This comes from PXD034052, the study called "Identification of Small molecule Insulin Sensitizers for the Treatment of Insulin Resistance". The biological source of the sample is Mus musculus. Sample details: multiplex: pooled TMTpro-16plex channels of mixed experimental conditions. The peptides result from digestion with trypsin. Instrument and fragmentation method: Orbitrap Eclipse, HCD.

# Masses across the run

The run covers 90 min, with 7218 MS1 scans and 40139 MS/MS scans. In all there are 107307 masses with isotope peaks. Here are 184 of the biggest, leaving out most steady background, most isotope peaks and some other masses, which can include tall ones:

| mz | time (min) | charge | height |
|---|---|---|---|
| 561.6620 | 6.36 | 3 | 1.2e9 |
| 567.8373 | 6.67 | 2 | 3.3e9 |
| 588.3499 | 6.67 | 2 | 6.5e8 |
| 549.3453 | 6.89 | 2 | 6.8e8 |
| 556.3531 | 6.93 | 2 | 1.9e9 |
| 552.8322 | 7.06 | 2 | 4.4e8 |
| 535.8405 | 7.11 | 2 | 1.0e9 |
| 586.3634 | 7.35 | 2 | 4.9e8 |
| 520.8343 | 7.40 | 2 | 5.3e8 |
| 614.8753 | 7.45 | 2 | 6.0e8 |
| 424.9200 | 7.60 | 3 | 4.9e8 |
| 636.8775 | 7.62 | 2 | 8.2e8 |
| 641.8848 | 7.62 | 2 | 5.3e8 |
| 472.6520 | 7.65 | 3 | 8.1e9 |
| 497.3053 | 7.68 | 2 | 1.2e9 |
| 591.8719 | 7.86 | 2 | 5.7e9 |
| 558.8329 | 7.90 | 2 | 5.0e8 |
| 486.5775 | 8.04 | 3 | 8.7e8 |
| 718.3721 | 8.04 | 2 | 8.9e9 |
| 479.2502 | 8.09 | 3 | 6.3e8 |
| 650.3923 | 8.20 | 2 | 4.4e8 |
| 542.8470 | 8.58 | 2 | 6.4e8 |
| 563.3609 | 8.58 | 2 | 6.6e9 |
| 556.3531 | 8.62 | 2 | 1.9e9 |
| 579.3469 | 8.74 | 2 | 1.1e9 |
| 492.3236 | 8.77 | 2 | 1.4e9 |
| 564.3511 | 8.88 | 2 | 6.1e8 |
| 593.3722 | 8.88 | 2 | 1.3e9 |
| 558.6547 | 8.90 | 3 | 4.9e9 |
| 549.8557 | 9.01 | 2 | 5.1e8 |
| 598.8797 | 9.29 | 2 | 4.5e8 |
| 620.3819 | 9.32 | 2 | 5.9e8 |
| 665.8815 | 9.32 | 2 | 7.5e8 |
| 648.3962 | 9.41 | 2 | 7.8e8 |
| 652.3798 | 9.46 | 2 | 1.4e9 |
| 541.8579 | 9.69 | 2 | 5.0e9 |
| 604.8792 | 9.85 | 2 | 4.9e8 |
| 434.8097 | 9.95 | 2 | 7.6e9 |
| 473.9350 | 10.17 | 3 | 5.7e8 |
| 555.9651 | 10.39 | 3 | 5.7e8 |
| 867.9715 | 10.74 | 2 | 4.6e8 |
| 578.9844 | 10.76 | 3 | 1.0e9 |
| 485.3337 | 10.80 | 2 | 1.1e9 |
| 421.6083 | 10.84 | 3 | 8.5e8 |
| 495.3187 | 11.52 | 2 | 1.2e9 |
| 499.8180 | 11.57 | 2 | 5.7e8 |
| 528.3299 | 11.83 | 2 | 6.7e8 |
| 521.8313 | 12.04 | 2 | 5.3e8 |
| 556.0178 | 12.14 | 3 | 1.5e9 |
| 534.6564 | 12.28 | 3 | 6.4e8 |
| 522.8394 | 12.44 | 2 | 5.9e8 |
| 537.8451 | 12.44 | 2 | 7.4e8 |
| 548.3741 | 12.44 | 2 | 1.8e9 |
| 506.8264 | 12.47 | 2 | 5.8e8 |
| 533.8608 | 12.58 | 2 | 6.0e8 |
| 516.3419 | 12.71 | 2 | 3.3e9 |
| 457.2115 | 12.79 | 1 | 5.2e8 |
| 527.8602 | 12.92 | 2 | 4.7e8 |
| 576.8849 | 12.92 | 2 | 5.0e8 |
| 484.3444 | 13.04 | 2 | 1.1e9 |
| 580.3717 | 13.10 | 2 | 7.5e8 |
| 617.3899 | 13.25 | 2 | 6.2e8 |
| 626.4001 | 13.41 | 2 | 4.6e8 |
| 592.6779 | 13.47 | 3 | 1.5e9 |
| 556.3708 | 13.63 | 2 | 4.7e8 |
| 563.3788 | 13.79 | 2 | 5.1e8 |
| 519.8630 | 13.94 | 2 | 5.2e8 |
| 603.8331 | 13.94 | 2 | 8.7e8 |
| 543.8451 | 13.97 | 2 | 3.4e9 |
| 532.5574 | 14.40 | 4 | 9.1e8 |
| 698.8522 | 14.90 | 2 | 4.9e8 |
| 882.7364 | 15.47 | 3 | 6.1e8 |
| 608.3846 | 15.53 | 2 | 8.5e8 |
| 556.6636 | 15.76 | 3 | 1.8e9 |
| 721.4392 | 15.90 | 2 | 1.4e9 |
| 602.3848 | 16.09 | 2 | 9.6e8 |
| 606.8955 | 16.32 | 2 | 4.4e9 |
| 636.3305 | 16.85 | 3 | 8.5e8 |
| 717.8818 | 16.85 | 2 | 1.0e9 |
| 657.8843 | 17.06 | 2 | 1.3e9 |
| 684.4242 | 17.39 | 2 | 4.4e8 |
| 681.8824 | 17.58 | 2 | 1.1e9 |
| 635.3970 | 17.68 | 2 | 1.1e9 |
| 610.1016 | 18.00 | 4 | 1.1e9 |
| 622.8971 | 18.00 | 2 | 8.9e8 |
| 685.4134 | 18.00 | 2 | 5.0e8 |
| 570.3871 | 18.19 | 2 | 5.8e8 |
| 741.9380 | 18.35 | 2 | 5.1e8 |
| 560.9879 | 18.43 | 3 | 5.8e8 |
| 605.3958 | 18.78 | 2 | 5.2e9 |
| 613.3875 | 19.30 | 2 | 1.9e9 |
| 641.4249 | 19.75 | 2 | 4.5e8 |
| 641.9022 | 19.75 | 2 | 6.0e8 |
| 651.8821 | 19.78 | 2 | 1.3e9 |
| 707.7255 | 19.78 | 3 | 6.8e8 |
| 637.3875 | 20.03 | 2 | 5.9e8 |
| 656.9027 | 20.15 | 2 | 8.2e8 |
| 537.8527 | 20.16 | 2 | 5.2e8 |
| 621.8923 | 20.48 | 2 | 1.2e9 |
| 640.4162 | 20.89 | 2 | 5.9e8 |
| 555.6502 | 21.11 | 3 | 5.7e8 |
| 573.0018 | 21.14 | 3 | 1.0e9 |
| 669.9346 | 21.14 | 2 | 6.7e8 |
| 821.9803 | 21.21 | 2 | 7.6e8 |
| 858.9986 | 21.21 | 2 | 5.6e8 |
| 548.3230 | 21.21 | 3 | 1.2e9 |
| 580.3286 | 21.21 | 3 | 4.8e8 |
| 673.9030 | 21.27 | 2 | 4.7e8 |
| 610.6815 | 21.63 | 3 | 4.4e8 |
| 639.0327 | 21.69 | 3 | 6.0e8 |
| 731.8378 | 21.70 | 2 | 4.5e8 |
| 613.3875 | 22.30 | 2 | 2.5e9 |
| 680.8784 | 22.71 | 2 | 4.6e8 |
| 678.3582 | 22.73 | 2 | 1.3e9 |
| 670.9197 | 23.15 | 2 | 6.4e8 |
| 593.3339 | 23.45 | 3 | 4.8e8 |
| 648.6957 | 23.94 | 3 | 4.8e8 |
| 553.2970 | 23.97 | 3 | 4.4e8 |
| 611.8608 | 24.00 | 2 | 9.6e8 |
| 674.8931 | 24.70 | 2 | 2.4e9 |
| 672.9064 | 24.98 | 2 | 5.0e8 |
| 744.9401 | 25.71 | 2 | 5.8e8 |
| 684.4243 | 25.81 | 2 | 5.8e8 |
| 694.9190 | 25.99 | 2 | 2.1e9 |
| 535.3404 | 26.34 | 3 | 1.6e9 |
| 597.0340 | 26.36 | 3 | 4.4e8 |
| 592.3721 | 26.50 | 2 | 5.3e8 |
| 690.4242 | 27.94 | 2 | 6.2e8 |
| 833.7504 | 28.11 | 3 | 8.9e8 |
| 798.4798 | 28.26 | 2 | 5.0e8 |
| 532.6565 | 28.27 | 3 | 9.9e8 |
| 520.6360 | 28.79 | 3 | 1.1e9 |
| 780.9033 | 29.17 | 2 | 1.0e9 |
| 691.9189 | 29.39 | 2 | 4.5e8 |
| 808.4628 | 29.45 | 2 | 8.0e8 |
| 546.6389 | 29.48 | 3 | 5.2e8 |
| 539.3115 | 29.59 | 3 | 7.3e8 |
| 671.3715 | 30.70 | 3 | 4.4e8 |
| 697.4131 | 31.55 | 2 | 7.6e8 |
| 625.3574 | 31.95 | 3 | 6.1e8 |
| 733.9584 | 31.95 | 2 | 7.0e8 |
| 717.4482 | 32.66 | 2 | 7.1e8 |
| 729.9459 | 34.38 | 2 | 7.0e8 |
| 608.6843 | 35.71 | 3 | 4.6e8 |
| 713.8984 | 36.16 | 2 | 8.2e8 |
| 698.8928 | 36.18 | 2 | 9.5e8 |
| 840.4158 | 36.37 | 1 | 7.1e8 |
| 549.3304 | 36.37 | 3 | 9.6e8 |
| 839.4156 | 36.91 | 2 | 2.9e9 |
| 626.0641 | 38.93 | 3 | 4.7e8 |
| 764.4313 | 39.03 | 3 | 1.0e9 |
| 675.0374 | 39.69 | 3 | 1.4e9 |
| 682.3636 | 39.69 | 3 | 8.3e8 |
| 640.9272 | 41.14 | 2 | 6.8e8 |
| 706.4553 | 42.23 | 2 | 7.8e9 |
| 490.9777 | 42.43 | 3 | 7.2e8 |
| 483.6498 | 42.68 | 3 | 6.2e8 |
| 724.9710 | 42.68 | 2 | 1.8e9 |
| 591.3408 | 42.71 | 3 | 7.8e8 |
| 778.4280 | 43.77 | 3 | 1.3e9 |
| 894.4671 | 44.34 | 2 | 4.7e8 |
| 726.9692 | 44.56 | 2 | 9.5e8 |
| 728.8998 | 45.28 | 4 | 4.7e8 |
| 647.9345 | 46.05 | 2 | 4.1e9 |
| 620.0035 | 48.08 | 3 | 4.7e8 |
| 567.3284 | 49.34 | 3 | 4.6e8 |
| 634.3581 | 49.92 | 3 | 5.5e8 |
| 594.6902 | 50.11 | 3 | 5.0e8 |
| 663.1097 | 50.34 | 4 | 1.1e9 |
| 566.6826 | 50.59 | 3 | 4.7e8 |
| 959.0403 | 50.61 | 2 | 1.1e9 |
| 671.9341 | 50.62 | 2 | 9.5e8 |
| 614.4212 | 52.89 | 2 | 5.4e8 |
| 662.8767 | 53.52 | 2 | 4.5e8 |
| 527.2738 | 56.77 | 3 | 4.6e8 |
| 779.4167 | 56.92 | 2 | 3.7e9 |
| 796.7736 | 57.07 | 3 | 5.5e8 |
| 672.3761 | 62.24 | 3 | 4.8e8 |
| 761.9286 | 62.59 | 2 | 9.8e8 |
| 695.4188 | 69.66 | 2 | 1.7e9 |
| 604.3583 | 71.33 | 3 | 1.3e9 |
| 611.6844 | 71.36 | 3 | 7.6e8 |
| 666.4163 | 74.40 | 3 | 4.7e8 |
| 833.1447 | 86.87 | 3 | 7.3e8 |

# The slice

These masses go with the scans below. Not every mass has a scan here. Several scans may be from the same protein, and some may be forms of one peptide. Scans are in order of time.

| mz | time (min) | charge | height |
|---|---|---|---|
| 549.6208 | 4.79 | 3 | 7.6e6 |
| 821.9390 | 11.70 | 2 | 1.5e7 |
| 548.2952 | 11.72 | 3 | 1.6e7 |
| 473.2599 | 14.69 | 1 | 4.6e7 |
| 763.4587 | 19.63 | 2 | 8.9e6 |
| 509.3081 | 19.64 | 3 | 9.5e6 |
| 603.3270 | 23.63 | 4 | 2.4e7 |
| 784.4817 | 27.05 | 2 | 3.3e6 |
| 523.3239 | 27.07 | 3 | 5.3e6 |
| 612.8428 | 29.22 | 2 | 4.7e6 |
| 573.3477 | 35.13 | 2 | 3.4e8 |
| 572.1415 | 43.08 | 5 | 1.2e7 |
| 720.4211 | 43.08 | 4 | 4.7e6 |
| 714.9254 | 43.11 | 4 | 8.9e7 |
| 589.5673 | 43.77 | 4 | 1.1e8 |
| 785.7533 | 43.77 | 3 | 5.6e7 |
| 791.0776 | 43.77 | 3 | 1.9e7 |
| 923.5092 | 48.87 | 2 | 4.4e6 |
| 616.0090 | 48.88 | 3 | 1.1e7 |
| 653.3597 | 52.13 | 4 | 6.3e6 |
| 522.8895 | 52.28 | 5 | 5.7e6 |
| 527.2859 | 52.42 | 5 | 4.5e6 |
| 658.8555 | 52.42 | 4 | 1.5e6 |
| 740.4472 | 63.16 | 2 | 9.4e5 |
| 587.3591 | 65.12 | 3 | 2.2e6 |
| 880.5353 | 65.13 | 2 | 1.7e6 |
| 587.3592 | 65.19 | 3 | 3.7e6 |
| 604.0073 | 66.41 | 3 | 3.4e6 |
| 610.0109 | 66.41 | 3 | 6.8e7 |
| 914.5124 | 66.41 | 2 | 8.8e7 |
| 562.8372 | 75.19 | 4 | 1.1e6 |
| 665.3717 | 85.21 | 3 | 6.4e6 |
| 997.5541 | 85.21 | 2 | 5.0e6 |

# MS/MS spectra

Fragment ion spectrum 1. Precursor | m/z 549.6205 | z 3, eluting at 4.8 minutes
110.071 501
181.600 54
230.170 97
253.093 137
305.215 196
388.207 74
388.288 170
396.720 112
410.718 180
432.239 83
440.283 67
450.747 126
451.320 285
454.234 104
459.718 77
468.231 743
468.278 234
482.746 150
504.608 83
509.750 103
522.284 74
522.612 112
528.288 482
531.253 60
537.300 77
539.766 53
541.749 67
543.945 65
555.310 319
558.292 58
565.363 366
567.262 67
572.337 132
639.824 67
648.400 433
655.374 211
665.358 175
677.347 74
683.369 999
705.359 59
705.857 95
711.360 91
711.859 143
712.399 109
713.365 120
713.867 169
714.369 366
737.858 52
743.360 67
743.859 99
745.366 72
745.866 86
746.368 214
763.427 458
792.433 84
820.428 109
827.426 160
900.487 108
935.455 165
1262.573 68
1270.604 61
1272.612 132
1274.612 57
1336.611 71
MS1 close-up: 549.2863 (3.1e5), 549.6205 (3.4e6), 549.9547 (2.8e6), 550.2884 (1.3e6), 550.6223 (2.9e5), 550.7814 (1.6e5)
Matched peaks: 110.071 (imm. H); 253.093 (internal HD); 305.215 (whole tag); 410.718 (b4^2); 440.283 (a1); 450.747 (y5-64^2); 451.320 (y1); 459.718 (b5-17^2); 468.231 (b5^2); 468.278 (b1); 482.746 (y5^2); 528.288 (precursor-64^3); 537.300 (b2-18); 541.749 (b6^2); 543.945 (precursor-17^3); 555.310 (b2); 565.363 (y2); 648.400 (y3-64); 655.374 (a3); 665.358 (b3-18); 683.369 (b3); 712.399 (y3); 763.427 (y4-64); 792.433 (a4); 820.428 (b4); 827.426 (y4); 900.487 (y5-64); 935.455 (b5)
Candidate: [TMTpro]-YSQHDM[Oxidation]NK[TMTpro] - near certain

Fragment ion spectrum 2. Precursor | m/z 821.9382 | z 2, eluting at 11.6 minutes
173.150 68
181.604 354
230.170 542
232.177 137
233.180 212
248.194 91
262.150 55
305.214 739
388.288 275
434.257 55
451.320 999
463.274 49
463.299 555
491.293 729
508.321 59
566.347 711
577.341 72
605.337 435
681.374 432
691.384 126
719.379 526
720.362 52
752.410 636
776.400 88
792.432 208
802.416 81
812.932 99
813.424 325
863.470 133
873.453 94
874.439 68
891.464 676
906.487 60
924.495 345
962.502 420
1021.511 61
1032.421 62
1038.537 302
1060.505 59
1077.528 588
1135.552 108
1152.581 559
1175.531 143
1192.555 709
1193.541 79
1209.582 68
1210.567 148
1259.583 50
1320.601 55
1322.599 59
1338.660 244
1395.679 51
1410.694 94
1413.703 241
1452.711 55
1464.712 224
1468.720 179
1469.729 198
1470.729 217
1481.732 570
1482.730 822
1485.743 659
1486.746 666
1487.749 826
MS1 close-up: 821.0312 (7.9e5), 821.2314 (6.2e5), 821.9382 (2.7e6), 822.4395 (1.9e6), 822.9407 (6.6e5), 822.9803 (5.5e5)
Matched peaks: 305.214 (whole tag); 451.320 (y1); 463.299 (a1); 491.293 (b1); 566.347 (y2); 577.341 (a2); 605.337 (b2); 681.374 (y3); 691.384 (a3); 719.379 (b3); 752.410 (y4); 802.416 (b4-18); 812.932 (precursor-18^2); 813.424 (precursor-17^2); 863.470 (a5); 873.453 (b5-18); 874.439 (b5-17); 891.464 (b5); 906.487 (y6-18); 924.495 (y6); 962.502 (b6); 1021.511 (y7-17); 1038.537 (y7); 1060.505 (b7-17); 1077.528 (b7); 1135.552 (y8-17); 1152.581 (y8); 1175.531 (b8-17); 1192.555 (b8)
Candidate: [TMTpro]-WNNTAADDK[TMTpro] - near certain

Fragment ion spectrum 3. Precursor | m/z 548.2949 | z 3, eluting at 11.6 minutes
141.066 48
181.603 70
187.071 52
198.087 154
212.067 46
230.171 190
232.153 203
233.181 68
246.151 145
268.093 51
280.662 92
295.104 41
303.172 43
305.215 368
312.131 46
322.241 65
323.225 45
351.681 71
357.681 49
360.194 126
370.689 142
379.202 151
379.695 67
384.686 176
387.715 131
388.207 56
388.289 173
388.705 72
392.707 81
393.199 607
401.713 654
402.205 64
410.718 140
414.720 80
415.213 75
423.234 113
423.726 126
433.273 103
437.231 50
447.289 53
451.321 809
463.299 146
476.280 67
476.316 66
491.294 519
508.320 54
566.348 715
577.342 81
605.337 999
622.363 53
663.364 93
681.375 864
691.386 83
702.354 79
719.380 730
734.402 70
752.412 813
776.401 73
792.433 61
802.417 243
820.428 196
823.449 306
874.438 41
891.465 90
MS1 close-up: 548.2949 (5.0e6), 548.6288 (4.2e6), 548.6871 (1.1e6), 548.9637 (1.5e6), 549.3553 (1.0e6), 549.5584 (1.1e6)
Same neutral mass as scan 2, at another charge and at about the same time. The peaks in common include scan 2's b1, b2, b3, b5, y1, y2, y3 and y4.
Matched peaks: 187.071 (internal AD); 305.215 (whole tag); 451.321 (y1); 463.299 (a1); 491.294 (b1); 566.348 (y2); 577.342 (a2); 605.337 (b2); 663.364 (y3-18); 681.375 (y3); 691.386 (a3); 702.354 (b3-17); 719.380 (b3); 734.402 (y4-18); 752.412 (y4); 792.433 (a4); 802.417 (b4-18); 820.428 (b4); 823.449 (y5); 874.438 (b5-17); 891.465 (b5)
Candidate: [TMTpro]-WNNTAADDK[TMTpro] - near certain

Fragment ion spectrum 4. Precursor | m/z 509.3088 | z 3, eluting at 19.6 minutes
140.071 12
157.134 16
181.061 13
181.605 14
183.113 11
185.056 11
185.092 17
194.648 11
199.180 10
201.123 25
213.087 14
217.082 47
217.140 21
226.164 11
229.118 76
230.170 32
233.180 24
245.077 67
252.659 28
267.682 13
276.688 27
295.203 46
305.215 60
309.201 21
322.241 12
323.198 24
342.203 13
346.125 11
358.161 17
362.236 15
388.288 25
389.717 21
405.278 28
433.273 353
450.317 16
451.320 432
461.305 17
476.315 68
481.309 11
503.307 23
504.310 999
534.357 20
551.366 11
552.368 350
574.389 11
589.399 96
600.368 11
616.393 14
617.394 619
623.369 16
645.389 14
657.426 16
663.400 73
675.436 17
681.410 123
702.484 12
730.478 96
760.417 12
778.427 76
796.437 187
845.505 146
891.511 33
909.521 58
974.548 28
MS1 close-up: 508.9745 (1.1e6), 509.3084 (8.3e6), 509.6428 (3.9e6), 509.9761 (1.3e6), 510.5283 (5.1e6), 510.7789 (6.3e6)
Matched peaks: 201.123 (internal LD-28); 217.082 (internal DE-28); 226.164 (y1^2); 229.118 (internal LD); 245.077 (internal DE); 267.682 (y2-18^2); 276.688 (y2^2); 305.215 (whole tag); 342.203 (internal ILD); 346.125 (internal DET); 358.161 (internal LDE); 389.717 (y4-18^2); 405.278 (a1); 433.273 (b1); 451.320 (y1); 476.315 (a2); 503.307 (precursor-18^3); 504.310 (b2); 534.357 (y2-18); 552.368 (y2); 589.399 (a3); 600.368 (b3-17); 617.394 (b3); 663.400 (y3-18); 681.410 (y3); 702.484 (a4); 730.478 (b4); 778.427 (y4-18); 796.437 (y4); 845.505 (b5); 891.511 (y5-18); 909.521 (y5); 974.548 (b6)
Candidate: [TMTpro]-QAILDETK[TMTpro] - near certain

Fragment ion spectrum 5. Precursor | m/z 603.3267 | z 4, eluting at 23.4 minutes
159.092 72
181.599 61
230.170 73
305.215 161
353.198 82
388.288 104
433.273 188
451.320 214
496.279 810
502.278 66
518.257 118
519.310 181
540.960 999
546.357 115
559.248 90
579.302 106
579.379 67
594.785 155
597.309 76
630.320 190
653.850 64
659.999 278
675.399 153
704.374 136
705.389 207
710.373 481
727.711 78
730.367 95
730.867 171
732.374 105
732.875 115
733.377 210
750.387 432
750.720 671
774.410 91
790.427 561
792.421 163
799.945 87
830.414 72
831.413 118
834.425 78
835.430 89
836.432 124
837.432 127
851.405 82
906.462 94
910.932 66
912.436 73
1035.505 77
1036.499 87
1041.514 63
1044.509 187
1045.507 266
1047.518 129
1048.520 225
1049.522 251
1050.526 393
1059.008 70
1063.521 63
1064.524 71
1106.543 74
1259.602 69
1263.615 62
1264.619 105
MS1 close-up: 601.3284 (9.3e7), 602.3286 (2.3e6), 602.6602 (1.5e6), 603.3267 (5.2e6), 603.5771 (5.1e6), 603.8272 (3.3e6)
Matched peaks: none
Candidate: not identified

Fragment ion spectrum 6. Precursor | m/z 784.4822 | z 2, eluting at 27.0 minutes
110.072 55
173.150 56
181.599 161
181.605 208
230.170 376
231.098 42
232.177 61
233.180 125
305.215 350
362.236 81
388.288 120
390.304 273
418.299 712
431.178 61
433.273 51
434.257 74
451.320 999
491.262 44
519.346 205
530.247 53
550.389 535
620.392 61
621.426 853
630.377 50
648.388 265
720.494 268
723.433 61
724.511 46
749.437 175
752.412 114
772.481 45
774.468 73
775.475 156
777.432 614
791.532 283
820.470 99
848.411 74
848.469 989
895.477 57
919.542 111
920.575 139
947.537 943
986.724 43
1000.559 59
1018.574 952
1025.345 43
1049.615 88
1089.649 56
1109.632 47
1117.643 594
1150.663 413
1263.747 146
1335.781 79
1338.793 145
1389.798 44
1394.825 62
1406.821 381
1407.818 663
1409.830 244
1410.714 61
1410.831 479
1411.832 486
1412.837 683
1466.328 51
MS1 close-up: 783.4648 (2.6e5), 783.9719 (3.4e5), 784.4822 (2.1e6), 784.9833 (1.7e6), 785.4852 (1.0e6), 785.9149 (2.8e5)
Matched peaks: 231.098 (internal TE); 305.215 (whole tag); 390.304 (a1); 418.299 (b1); 431.178 (internal TEEA); 451.320 (y1); 519.346 (b2); 550.389 (y2); 620.392 (a3); 621.426 (y3); 630.377 (b3-18); 648.388 (b3); 720.494 (y4); 749.437 (a4); 775.475 (precursor-18^2); 777.432 (b4); 791.532 (y5); 820.470 (a5); 848.469 (b5); 919.542 (a6); 920.575 (y6); 947.537 (b6); 1000.559 (b7-18); 1018.574 (b7); 1049.615 (y7); 1089.649 (a8); 1117.643 (b8); 1150.663 (y8)
Candidate: [TMTpro]-ITEEAVAVK[TMTpro] - near certain

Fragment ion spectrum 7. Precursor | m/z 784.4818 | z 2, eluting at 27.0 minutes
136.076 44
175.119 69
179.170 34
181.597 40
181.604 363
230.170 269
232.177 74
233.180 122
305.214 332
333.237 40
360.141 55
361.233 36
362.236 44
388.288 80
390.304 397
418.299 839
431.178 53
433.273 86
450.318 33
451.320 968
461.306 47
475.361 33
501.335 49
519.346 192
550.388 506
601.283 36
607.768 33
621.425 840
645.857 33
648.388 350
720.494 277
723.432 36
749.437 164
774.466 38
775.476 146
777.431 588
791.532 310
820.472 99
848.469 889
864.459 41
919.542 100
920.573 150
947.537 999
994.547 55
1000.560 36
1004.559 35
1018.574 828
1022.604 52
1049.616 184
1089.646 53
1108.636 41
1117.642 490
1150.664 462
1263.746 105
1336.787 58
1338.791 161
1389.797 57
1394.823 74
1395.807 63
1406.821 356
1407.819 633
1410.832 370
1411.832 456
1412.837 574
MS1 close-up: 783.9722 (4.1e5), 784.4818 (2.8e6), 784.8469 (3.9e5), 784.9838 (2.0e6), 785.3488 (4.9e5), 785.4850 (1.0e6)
The same precursor as scan 6 and at about the same time. Recurring here: that scan's y1, y2, y3, y4, y5, y6, y7 and y8.
Matched peaks: 305.214 (whole tag); 360.141 (internal TEE); 390.304 (a1); 418.299 (b1); 431.178 (internal TEEA); 451.320 (y1); 501.335 (b2-18); 519.346 (b2); 550.388 (y2); 621.425 (y3); 648.388 (b3); 720.494 (y4); 749.437 (a4); 775.476 (precursor-18^2); 777.431 (b4); 791.532 (y5); 820.472 (a5); 848.469 (b5); 919.542 (a6); 920.573 (y6); 947.537 (b6); 1000.560 (b7-18); 1018.574 (b7); 1049.616 (y7); 1089.646 (a8); 1117.642 (b8); 1150.664 (y8)
Candidate: [TMTpro]-ITEEAVAVK[TMTpro] - near certain

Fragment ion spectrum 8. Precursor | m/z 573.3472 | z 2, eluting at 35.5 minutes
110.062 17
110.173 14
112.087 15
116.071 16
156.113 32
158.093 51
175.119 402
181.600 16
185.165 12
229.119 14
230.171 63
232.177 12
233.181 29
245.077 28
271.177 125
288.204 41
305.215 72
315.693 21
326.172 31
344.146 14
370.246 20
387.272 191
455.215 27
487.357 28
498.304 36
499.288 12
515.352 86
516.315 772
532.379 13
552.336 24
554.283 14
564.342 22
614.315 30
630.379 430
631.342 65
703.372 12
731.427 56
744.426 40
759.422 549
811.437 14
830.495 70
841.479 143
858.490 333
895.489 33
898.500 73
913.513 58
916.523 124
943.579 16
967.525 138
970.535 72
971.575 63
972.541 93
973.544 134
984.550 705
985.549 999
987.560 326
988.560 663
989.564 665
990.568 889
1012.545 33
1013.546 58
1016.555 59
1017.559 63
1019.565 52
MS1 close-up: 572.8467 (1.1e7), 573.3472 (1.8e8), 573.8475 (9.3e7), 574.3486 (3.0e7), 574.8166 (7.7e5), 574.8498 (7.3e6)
Matched peaks: 112.087 (imm. R-17); 158.093 (y1-17); 175.119 (y1); 271.177 (y2-17); 288.204 (y2); 305.215 (whole tag); 344.146 (internal DEV); 370.246 (y3-17); 387.272 (y3); 487.357 (a2); 498.304 (y4-18); 499.288 (y4-17); 515.352 (b2); 516.315 (y4); 564.342 (precursor-18^2); 614.315 (y5-17); 630.379 (b3); 631.342 (y5); 731.427 (a4); 744.426 (y6); 759.422 (b4); 830.495 (a5); 858.490 (b5); 943.579 (a6); 971.575 (b6)
Candidate: [TMTpro]-PLDEVLR - near certain

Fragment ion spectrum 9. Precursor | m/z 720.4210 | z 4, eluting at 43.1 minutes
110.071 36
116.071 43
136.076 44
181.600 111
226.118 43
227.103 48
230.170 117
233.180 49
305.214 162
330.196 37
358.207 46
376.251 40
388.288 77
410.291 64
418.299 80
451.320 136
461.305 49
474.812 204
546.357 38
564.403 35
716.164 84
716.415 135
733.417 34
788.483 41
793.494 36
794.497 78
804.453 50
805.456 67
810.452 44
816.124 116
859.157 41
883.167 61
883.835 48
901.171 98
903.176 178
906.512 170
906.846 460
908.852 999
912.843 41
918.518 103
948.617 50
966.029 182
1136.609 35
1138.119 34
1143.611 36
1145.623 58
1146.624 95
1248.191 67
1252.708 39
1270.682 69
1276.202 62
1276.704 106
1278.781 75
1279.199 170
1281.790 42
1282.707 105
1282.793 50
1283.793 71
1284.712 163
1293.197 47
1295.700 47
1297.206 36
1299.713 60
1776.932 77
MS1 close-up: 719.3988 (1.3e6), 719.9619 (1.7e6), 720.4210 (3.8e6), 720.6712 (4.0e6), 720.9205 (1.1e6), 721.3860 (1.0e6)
Matched peaks: 136.076 (imm. Y); 305.214 (whole tag); 376.251 (b1); 410.291 (y4^2); 451.320 (y1); 474.812 (y5^2); 716.164 (precursor-17^4); 716.415 (precursor-17^4 13C); 948.617 (y5); 966.029 (b12^2)
Candidate: [TMTpro]-AAYLQENGK[TMTpro]PLDEVLRK[TMTpro] and a sodium ion in place of a proton (+21.982 Da), position not fixed by the fragments - toss-up

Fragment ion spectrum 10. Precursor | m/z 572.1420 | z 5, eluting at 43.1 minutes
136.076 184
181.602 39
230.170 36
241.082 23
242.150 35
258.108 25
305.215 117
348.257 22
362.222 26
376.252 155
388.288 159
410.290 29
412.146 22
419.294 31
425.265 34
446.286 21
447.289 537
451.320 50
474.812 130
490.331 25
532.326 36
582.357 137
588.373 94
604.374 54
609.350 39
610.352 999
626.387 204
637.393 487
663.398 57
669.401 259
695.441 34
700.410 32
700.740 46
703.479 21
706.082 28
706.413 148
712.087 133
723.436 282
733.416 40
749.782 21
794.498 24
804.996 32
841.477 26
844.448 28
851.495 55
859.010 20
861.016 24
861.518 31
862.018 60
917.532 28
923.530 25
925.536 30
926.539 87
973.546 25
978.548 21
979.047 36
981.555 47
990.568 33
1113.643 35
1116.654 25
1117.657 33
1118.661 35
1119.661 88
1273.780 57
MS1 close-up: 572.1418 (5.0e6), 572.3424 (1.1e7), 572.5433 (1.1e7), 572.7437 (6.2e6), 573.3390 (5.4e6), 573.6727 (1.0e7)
Matched peaks: 136.076 (imm. Y); 242.150 (internal LQ); 258.108 (internal QE); 305.215 (whole tag); 348.257 (a1); 376.252 (b1); 410.290 (y4^2); 419.294 (a2); 425.265 (y8^3); 447.289 (b2); 451.320 (y1); 474.812 (y5^2); 490.331 (internal GK[TMTpro]); 532.326 (y6^2); 582.357 (a3); 588.373 (y10^3); 604.374 (internal NGK[TMTpro]); 610.352 (b3); 626.387 (y11^3); 637.393 (y8^2); 669.401 (y12^3); 695.441 (a4); 703.479 (y3-17); 712.087 (y13^3); 723.436 (b4); 733.416 (internal ENGK[TMTpro]); 749.782 (y14^3); 851.495 (b5); 1273.780 (y8)
Candidate: [TMTpro]-AAYLQENGK[TMTpro]PLDEVLRK[TMTpro] - near certain

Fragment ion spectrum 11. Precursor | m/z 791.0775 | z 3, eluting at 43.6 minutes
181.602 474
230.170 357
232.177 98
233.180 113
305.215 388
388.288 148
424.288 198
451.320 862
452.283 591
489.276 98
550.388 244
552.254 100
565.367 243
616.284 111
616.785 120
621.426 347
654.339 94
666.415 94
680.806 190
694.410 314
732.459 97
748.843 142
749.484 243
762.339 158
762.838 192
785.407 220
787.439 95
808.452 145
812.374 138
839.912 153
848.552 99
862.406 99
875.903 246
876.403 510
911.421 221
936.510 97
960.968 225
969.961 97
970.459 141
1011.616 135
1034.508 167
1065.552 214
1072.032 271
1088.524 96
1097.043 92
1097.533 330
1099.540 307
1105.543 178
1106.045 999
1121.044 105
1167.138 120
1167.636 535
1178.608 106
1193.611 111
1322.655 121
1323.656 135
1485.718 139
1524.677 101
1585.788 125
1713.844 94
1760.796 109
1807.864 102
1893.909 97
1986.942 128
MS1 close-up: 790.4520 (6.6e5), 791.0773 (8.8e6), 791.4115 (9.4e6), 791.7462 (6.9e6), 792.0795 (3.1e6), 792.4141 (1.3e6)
Matched peaks: 305.215 (whole tag); 424.288 (a1); 451.320 (y1); 452.283 (b1); 550.388 (y2); 565.367 (b2); 621.426 (y3); 666.415 (a3); 694.410 (b3); 732.459 (y4-17); 749.484 (y4); 785.407 (precursor-17^3); 808.452 (b4); 848.552 (y5); 936.510 (b5); 1011.616 (y6); 1065.552 (b6); 1178.608 (y7); 1193.611 (b7)
Candidate: [TMTpro]-FLENQEQEYVQAVK[TMTpro] with a potassium ion in place of a proton (+37.956 Da); the site is not settled - very likely

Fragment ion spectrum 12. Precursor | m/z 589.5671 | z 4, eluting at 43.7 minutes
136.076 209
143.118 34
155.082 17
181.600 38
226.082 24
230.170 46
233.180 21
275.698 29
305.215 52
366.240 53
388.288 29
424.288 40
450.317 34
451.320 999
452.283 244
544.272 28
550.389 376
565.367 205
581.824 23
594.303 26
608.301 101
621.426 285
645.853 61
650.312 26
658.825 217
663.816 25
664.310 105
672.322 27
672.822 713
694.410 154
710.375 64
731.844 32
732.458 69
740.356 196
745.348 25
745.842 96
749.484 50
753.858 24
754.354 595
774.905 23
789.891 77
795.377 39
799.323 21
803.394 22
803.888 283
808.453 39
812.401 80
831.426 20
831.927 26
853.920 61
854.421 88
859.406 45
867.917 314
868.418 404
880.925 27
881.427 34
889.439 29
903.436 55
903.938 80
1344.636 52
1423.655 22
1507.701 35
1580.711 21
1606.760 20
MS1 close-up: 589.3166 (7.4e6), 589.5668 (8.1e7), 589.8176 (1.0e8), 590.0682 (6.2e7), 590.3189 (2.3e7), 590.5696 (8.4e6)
Compared with scan 11, the neutral mass is about 15.97 Da lighter. Recurring here: scan 11's b1, b2, b3, b4, y1, y2, y3 and y4.
Matched peaks: 136.076 (imm. Y); 275.698 (y2^2); 305.215 (whole tag); 424.288 (a1); 451.320 (y1); 452.283 (b1); 550.389 (y2); 565.367 (b2); 581.824 (y7^2); 621.426 (y3); 645.853 (y8^2); 694.410 (b3); 710.375 (y9^2); 732.458 (y4-17); 749.484 (y4); 808.453 (b4); 831.426 (y11^2); 831.927 (y11^2 13C); 1344.636 (b8); 1507.701 (b9); 1606.760 (b10)
Candidate: [TMTpro]-FLENQEQEYVQAVK[TMTpro] + a sodium ion in place of a proton (+21.982 Da) (site open) - very likely

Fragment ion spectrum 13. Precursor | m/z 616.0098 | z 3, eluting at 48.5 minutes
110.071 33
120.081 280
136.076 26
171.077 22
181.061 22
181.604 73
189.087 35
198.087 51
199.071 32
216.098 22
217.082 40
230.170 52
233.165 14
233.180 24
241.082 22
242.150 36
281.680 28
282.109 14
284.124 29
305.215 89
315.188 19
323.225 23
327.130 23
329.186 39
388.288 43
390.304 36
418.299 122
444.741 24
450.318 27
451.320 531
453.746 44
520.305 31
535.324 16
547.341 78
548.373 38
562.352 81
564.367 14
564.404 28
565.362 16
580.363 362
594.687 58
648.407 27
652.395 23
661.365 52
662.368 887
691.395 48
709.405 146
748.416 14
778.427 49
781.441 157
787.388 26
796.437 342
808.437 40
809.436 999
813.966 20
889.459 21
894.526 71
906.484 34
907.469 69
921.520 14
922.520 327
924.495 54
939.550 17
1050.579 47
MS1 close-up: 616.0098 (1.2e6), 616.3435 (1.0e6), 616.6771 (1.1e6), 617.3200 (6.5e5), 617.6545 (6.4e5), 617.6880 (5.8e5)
Matched peaks: 120.081 (imm. F); 189.087 (internal SE-28); 198.087 (internal QS-18); 199.071 (internal SE-18); 216.098 (internal QS); 217.082 (internal SE); 242.150 (internal LQ); 281.680 (y2-18^2); 305.215 (whole tag); 390.304 (a1); 418.299 (b1); 451.320 (y1); 453.746 (y5-18^2); 547.341 (b2); 562.352 (y2-18); 580.363 (y2); 662.368 (b3); 691.395 (y3-18); 709.405 (y3); 778.427 (y4-18); 781.441 (a4); 796.437 (y4); 809.436 (b4); 894.526 (a5); 906.484 (y5-18); 907.469 (y5-17); 922.520 (b5); 924.495 (y5); 1050.579 (b6)
Candidate: [TMTpro]-IEDFLQSEEK[TMTpro] - near certain

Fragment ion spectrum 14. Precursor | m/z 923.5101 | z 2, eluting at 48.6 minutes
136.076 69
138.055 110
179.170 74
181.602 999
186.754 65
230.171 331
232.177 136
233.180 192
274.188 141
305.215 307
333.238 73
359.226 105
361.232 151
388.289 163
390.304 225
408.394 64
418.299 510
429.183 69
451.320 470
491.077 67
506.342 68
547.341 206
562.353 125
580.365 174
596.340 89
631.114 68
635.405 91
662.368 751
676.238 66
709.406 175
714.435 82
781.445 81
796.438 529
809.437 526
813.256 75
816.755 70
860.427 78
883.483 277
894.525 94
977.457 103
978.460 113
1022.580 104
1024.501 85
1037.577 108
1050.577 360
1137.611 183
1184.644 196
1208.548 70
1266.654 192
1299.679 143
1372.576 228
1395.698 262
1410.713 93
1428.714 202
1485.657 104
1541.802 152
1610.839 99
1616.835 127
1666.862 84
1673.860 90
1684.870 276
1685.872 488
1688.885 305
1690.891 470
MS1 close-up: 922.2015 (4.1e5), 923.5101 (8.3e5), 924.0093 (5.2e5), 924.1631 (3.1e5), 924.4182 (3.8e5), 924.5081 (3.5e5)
The same neutral mass as scan 13, at another charge and at about the same time. The peaks in common include scan 13's b2, b3, b4, b6, y1, y2, y3 and y4.
Matched peaks: 305.215 (whole tag); 390.304 (a1); 418.299 (b1); 451.320 (y1); 547.341 (b2); 562.353 (y2-18); 580.365 (y2); 662.368 (b3); 709.406 (y3); 781.445 (a4); 796.438 (y4); 809.437 (b4); 1022.580 (a6); 1037.577 (y6); 1050.577 (b6); 1137.611 (b7); 1184.644 (y7); 1266.654 (b8); 1299.679 (y8); 1395.698 (b9); 1410.713 (y9-18); 1428.714 (y9)
Candidate: [TMTpro]-IEDFLQSEEK[TMTpro] - near certain

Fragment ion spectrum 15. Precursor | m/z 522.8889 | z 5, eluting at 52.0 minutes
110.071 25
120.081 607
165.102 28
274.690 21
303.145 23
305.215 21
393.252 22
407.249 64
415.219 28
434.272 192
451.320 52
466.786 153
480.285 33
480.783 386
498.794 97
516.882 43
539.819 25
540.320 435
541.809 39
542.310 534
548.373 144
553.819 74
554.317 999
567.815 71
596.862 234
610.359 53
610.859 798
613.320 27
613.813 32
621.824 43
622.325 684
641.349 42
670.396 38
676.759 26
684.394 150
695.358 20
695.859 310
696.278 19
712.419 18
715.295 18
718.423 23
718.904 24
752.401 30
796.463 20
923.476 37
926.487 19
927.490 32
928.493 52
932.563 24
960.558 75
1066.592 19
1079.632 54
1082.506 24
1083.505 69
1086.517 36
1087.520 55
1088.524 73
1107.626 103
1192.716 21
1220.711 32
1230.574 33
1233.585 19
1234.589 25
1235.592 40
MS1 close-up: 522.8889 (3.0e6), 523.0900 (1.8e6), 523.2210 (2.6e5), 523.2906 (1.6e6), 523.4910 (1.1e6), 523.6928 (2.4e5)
Matched peaks: 120.081 (imm. F); 274.690 (y2^2); 305.215 (whole tag); 407.249 (b5^2); 415.219 (y7^3); 434.272 (y4^2); 451.320 (y1); 480.783 (b6^2); 498.794 (y5^2); 542.310 (y6^2); 548.373 (y2); 554.317 (b7^2); 610.859 (b8^2); 613.320 (y7-18^2); 613.813 (y7-17^2); 622.325 (y7^2); 684.394 (b9^2); 695.859 (y8^2); 752.401 (y9^2); 796.463 (b5-17); 932.563 (a6); 960.558 (b6); 1066.592 (y6-17); 1079.632 (a7); 1107.626 (b7); 1192.716 (a8); 1220.711 (b8)
Candidate: [TMTpro]-RPPSAFFLFC[Carbamidomethyl]SEYRPK[TMTpro] - near certain

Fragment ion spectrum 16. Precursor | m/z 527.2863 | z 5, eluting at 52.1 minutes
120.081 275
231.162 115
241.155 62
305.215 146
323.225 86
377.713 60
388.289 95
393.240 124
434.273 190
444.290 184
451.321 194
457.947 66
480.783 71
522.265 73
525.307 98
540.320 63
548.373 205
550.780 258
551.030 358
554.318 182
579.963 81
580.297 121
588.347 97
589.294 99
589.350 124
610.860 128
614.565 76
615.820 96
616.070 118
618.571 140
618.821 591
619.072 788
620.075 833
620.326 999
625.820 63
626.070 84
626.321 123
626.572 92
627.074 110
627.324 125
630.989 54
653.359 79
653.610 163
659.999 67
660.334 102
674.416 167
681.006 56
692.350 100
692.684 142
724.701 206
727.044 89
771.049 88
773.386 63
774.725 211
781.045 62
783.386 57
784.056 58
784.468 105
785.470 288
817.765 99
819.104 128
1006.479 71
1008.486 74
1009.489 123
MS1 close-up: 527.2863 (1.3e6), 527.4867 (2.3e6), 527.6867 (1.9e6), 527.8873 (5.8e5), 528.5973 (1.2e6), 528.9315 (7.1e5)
Relative to scan 15, the neutral mass is about 21.99 Da heavier. Recurring here: that scan's b6^2, b7^2, b8^2, y1, y2 and y4^2.
Matched peaks: 120.081 (imm. F); 231.162 (b1^2); 305.215 (whole tag); 434.273 (y4^2); 451.321 (y1); 480.783 (b6^2); 548.373 (y2); 554.318 (b7^2); 610.860 (b8^2); 630.989 (y12^3); 659.999 (y13^3); 660.334 (y13^3 13C); 692.350 (y14^3); 692.684 (y14^3 13C); 724.701 (y15^3)
Candidate: [TMTpro]-RPPSAFFLFC[Carbamidomethyl]SEYRPK[TMTpro] and a sodium ion in place of a proton (+21.982 Da), position not fixed by the fragments - very likely

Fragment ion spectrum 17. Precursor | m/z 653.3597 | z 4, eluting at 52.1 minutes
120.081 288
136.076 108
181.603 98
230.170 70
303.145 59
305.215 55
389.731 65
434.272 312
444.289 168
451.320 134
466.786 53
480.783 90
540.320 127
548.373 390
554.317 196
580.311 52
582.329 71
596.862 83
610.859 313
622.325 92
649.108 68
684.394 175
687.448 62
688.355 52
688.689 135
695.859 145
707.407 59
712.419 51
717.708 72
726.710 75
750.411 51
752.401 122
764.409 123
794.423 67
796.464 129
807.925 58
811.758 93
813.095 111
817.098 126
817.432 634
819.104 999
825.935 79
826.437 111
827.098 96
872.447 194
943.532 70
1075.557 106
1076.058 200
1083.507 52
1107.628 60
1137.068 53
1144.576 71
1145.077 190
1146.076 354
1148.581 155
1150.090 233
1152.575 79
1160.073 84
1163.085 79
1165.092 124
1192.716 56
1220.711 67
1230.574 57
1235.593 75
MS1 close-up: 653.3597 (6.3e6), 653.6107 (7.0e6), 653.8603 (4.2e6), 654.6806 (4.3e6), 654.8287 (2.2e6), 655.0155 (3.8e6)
Same neutral mass as scan 15, in a different charge state and at about the same time. Recurring here: scan 15's b8^2, b9^2, y1, y2, y4^2, y7^2, y8^2 and y9^2.
Matched peaks: 120.081 (imm. F); 136.076 (imm. Y); 305.215 (whole tag); 434.272 (y4^2); 451.320 (y1); 480.783 (b6^2); 548.373 (y2); 554.317 (b7^2); 610.859 (b8^2); 622.325 (y7^2); 649.108 (precursor-17^4); 684.394 (b9^2); 687.448 (y3-17); 688.355 (b14^3); 695.859 (y8^2); 752.401 (y9^2); 764.409 (b10^2); 796.464 (b5-17); 807.925 (b11^2); 825.935 (y10^2); 826.437 (y10^2 13C); 872.447 (b12^2); 943.532 (b6-17); 1075.557 (y15^2); 1076.058 (y15^2 13C); 1107.628 (b7); 1192.716 (a8); 1220.711 (b8)
Candidate: [TMTpro]-RPPSAFFLFC[Carbamidomethyl]SEYRPK[TMTpro] - near certain

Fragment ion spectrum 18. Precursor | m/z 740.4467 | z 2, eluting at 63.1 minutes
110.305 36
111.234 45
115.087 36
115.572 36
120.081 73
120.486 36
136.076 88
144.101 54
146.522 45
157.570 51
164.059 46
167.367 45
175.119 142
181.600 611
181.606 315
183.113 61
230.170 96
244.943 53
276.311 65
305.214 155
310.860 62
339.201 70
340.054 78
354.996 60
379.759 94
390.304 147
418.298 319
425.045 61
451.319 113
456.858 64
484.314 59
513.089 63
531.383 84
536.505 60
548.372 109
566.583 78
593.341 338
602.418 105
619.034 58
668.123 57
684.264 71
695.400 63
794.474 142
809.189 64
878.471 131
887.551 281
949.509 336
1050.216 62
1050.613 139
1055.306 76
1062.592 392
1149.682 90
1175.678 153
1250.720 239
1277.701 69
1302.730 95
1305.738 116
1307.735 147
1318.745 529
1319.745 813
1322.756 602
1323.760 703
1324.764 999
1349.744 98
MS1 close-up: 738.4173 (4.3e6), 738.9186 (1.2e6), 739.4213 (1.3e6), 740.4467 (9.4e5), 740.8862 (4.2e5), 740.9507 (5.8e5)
Matched peaks: 136.076 (imm. Y); 175.119 (y1); 305.214 (whole tag); 390.304 (a1); 418.298 (b1); 531.383 (b2); 593.341 (y5); 602.418 (b3); 878.471 (y8); 887.551 (b6); 949.509 (y9); 1050.613 (b7); 1062.592 (y10); 1149.682 (b8)
Candidate: [TMTpro]-LLAGVEYVVGR - near certain

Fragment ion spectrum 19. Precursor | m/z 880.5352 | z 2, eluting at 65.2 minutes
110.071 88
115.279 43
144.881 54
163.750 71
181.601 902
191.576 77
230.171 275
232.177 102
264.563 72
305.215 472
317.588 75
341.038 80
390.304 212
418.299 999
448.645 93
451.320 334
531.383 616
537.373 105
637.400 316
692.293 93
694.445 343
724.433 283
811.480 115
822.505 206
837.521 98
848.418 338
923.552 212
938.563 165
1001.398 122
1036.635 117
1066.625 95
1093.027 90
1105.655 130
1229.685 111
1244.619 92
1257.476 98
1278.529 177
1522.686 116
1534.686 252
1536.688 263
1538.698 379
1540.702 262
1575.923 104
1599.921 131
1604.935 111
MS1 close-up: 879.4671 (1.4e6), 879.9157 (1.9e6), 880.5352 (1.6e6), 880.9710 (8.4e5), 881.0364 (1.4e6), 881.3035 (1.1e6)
Matched peaks: 305.215 (whole tag); 390.304 (a1); 418.299 (b1); 451.320 (y1); 531.383 (b2); 637.400 (y2); 694.445 (b3); 724.433 (y3); 822.505 (b4); 837.521 (y4); 923.552 (b5); 938.563 (y5); 1036.635 (b6); 1066.625 (y6); 1105.655 (b7-18); 1229.685 (y7)
Candidate: [TMTpro]-LIYQTLSWK[TMTpro] - near certain

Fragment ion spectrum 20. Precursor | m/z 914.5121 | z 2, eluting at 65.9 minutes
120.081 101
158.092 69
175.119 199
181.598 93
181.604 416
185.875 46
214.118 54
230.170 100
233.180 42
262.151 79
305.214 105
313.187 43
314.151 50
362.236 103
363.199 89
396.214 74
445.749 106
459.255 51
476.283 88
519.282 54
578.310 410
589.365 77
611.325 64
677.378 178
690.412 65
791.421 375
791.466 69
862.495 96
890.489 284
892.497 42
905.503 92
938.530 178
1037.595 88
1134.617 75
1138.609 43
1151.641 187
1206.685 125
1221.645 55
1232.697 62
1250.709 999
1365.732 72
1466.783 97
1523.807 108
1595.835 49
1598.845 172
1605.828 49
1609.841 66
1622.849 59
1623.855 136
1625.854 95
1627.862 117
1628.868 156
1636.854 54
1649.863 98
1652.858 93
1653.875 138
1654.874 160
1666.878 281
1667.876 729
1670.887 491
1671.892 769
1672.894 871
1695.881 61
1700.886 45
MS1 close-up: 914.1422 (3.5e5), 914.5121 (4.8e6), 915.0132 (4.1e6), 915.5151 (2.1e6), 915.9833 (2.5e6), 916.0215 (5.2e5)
Matched peaks: 120.081 (imm. F); 158.092 (y1-17); 175.119 (y1); 214.118 (internal VN); 262.151 (y2); 305.214 (whole tag); 313.187 (internal VNV); 362.236 (b1); 363.199 (y3); 459.255 (y4-17); 476.283 (y4); 578.310 (b3); 589.365 (y5); 677.378 (b4); 690.412 (y6); 791.421 (b5); 791.466 (y7); 862.495 (a6); 890.489 (b6); 905.503 (precursor-18^2); 938.530 (y8); 1037.595 (y9); 1134.617 (y10-17); 1138.609 (b8); 1151.641 (y10); 1221.645 (b9-18); 1232.697 (y11-18); 1250.709 (y11); 1365.732 (y12); 1466.783 (y13)
Candidate: [TMTpro]-GTDVNVFTTILTSR - near certain

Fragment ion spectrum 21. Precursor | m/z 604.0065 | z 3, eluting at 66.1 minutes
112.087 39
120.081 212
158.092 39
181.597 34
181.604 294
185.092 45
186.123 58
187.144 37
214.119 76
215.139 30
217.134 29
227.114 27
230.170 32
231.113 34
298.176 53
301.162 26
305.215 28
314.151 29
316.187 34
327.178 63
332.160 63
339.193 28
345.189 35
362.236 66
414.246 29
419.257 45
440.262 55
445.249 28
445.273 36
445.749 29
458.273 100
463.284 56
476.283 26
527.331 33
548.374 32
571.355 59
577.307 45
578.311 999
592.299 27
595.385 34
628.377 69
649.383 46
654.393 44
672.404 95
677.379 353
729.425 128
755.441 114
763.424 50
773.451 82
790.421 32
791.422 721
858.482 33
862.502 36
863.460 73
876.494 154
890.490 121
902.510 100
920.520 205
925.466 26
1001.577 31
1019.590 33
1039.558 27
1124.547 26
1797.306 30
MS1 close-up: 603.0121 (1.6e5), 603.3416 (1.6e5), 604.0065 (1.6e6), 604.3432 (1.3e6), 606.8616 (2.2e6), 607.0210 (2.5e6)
Compared with scan 20, this peptide measures about 18.01 Da lighter. Shared peaks include that scan's b1, b3, b4, b5 and b6. Moved by the same mass: that scan's y3 to 345.189, y4 to 458.273, y5 to 571.355, y6 to 672.404, y7 to 773.451.
Matched peaks: 112.087 (imm. R-17); 120.081 (imm. F); 158.092 (y1-17); 186.123 (internal VN-28); 187.144 (internal TI-28); 214.119 (internal VN); 215.139 (internal TI); 227.114 (y2-17); 298.176 (internal TTI-18); 305.215 (whole tag); 316.187 (internal TTI); 327.178 (y3-18); 345.189 (y3); 362.236 (b1); 440.262 (y4-18); 445.273 (b2-18); 458.273 (y4); 463.284 (b2); 571.355 (y5); 578.311 (b3); 649.383 (a4); 654.393 (y6-18); 672.404 (y6); 677.379 (b4); 755.441 (y7-18); 763.424 (a5); 773.451 (y7); 791.422 (b5); 862.502 (a6); 890.490 (b6); 902.510 (y8-18); 920.520 (y8); 1001.577 (y9-18); 1019.590 (y9)
Candidate: [TMTpro]-GTDVNVFTTILTS[Dehydrated]R - likely; else [TMTpro]-GTDVNVFTTILT[Dehydrated]SR - long shot

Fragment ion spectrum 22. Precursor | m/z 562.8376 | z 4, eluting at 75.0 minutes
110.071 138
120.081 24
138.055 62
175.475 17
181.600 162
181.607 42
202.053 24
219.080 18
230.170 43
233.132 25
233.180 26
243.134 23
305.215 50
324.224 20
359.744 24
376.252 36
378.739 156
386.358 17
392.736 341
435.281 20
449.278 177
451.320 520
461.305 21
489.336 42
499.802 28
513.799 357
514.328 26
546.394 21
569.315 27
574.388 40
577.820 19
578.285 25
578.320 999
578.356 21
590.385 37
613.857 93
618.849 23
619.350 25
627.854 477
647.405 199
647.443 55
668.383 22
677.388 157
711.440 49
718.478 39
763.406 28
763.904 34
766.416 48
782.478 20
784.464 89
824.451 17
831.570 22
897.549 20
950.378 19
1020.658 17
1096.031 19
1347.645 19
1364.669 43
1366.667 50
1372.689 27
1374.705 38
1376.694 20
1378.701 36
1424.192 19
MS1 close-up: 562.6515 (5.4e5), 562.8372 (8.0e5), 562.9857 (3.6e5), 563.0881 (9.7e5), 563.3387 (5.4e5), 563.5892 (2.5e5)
Matched peaks: 110.071 (imm. H); 219.080 (internal AM[Oxidation]); 243.134 (internal LE); 305.215 (whole tag); 376.252 (b1); 392.736 (b5^2); 449.278 (b6^2); 451.320 (y1); 489.336 (b2); 513.799 (b7^2); 546.394 (y2-18); 569.315 (b8-18^2); 578.320 (b8^2); 590.385 (b3); 618.849 (b9-18^2); 619.350 (b9-18^2 13C); 627.854 (b9^2); 647.405 (b4); 647.443 (y3-64); 668.383 (b10-18^2); 677.388 (b10^2); 711.440 (y3); 718.478 (y4-64); 782.478 (y4); 784.464 (b5); 897.549 (b6)
Candidate: [TMTpro]-ALTGHLEEVVLAM[Oxidation]LK[TMTpro] - near certain

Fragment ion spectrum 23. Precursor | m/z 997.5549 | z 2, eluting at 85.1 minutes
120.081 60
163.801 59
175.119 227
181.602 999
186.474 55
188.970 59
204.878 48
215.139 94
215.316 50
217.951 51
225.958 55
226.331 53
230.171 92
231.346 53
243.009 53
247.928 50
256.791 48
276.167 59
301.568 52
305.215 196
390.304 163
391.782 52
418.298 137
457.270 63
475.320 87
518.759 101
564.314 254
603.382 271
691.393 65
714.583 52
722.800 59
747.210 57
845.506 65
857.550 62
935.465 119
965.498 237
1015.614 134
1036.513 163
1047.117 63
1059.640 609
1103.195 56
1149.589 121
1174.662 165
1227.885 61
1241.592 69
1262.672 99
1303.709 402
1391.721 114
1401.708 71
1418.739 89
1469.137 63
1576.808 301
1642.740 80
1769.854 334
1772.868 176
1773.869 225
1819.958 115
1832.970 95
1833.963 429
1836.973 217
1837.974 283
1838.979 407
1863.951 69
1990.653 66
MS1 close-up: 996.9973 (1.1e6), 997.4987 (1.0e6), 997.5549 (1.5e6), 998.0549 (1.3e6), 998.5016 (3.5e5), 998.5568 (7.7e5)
Matched peaks: 175.119 (y1); 276.167 (y2); 305.215 (whole tag); 390.304 (a1); 418.298 (b1); 475.320 (b2); 603.382 (y5); 691.393 (b4); 845.506 (y7); 935.465 (b6); 1036.513 (b7); 1059.640 (y9); 1149.589 (b8); 1174.662 (y10); 1262.672 (b9); 1303.709 (y11); 1391.721 (b10); 1401.708 (y12-17); 1418.739 (y12); 1576.808 (y14)
Candidate: [TMTpro]-LGTDEDTLIEILTTR - near certain

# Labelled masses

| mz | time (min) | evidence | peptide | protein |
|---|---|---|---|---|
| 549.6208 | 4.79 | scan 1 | [TMTpro]-YSQHDM[Oxidation]NK[TMTpro] | Anxa1 |
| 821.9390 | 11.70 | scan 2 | [TMTpro]-WNNTAADDK[TMTpro] | Hmgb1 |
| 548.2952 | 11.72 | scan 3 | [TMTpro]-WNNTAADDK[TMTpro] | Hmgb1 |
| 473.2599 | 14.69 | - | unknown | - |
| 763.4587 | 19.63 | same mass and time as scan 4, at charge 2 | [TMTpro]-QAILDETK[TMTpro] | Anxa1 |
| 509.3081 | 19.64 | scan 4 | [TMTpro]-QAILDETK[TMTpro] | Anxa1 |
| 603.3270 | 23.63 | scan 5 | unknown | - |
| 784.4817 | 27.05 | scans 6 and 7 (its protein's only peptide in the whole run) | [TMTpro]-ITEEAVAVK[TMTpro] | Chek1 (rests on one peptide) |
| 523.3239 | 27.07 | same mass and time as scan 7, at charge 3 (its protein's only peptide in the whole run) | [TMTpro]-ITEEAVAVK[TMTpro] | Chek1 (rests on one peptide) |
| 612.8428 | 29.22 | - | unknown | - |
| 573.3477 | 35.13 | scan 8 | [TMTpro]-PLDEVLR | Anxa1 |
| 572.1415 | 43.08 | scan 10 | [TMTpro]-AAYLQENGK[TMTpro]PLDEVLRK[TMTpro] | Anxa1 |
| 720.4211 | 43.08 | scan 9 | [TMTpro]-AAYLQENGK[TMTpro]PLDEVLRK[TMTpro] + a sodium ion in place of a proton (+21.982 Da) (site open) (only a guess) | Anxa1, if the peptide is right |
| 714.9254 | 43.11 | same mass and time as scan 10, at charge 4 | [TMTpro]-AAYLQENGK[TMTpro]PLDEVLRK[TMTpro] | Anxa1 |
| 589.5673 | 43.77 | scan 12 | [TMTpro]-FLENQEQEYVQAVK[TMTpro] with a sodium ion in place of a proton (+21.982 Da); the site is not settled | Anxa1 |
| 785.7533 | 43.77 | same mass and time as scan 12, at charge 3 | [TMTpro]-FLENQEQEYVQAVK[TMTpro], carrying a sodium ion in place of a proton (+21.982 Da) at an undetermined site | Anxa1 |
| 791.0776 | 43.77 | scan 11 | [TMTpro]-FLENQEQEYVQAVK[TMTpro] with a potassium ion in place of a proton (+37.956 Da); the site is not settled | Anxa1 |
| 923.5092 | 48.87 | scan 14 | [TMTpro]-IEDFLQSEEK[TMTpro] | Parn |
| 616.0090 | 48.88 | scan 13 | [TMTpro]-IEDFLQSEEK[TMTpro] | Parn |
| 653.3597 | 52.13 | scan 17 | [TMTpro]-RPPSAFFLFC[Carbamidomethyl]SEYRPK[TMTpro] | Hmgb1 |
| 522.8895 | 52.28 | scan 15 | [TMTpro]-RPPSAFFLFC[Carbamidomethyl]SEYRPK[TMTpro] | Hmgb1 |
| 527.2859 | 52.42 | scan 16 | [TMTpro]-RPPSAFFLFC[Carbamidomethyl]SEYRPK[TMTpro] and a sodium ion in place of a proton (+21.982 Da), position not fixed by the fragments | Hmgb1 |
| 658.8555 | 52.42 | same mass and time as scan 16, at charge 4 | [TMTpro]-RPPSAFFLFC[Carbamidomethyl]SEYRPK[TMTpro] with a sodium ion in place of a proton (+21.982 Da) (unlocalised) | Hmgb1 |
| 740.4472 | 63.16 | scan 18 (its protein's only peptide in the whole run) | [TMTpro]-LLAGVEYVVGR | Nbn (rests on one peptide) |
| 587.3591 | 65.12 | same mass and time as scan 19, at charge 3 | [TMTpro]-LIYQTLSWK[TMTpro] | Parn |
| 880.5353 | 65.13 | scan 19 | [TMTpro]-LIYQTLSWK[TMTpro] | Parn |
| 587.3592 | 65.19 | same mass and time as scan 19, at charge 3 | [TMTpro]-LIYQTLSWK[TMTpro] | Parn |
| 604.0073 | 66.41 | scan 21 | [TMTpro]-GTDVNVFTTILTS[Dehydrated]R (site uncertain) | Anxa1 |
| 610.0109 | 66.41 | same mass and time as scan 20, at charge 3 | [TMTpro]-GTDVNVFTTILTSR | Anxa1 |
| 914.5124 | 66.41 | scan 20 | [TMTpro]-GTDVNVFTTILTSR | Anxa1 |
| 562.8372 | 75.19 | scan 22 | [TMTpro]-ALTGHLEEVVLAM[Oxidation]LK[TMTpro] | Anxa1 |
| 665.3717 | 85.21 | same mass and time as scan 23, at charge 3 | [TMTpro]-LGTDEDTLIEILTTR | Anxa1 |
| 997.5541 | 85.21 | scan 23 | [TMTpro]-LGTDEDTLIEILTTR | Anxa1 |

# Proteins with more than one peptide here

- Scans 1, 4, 8, 10, 11, 12, 20, 21, 22 and 23: 8 peptides of Annexin A1 (Anxa1, P10107). These scans cover residues 13-26, 82-113, 130-144, 215-228, 243-250 and 325-332 of its 346 residues. Scan 9 may belong here too.
- Scans 2, 3, 15, 16 and 17: 2 peptides of High mobility group protein B1 (Hmgb1, P63158). These scans cover residues 97-112 and 133-141 of its 215 residues.
- Scans 13, 14 and 19: 2 peptides of Poly(A)-specific ribonuclease PARN (Parn, Q8VDG3). These scans cover residues 181-190 and 205-213 of its 624 residues.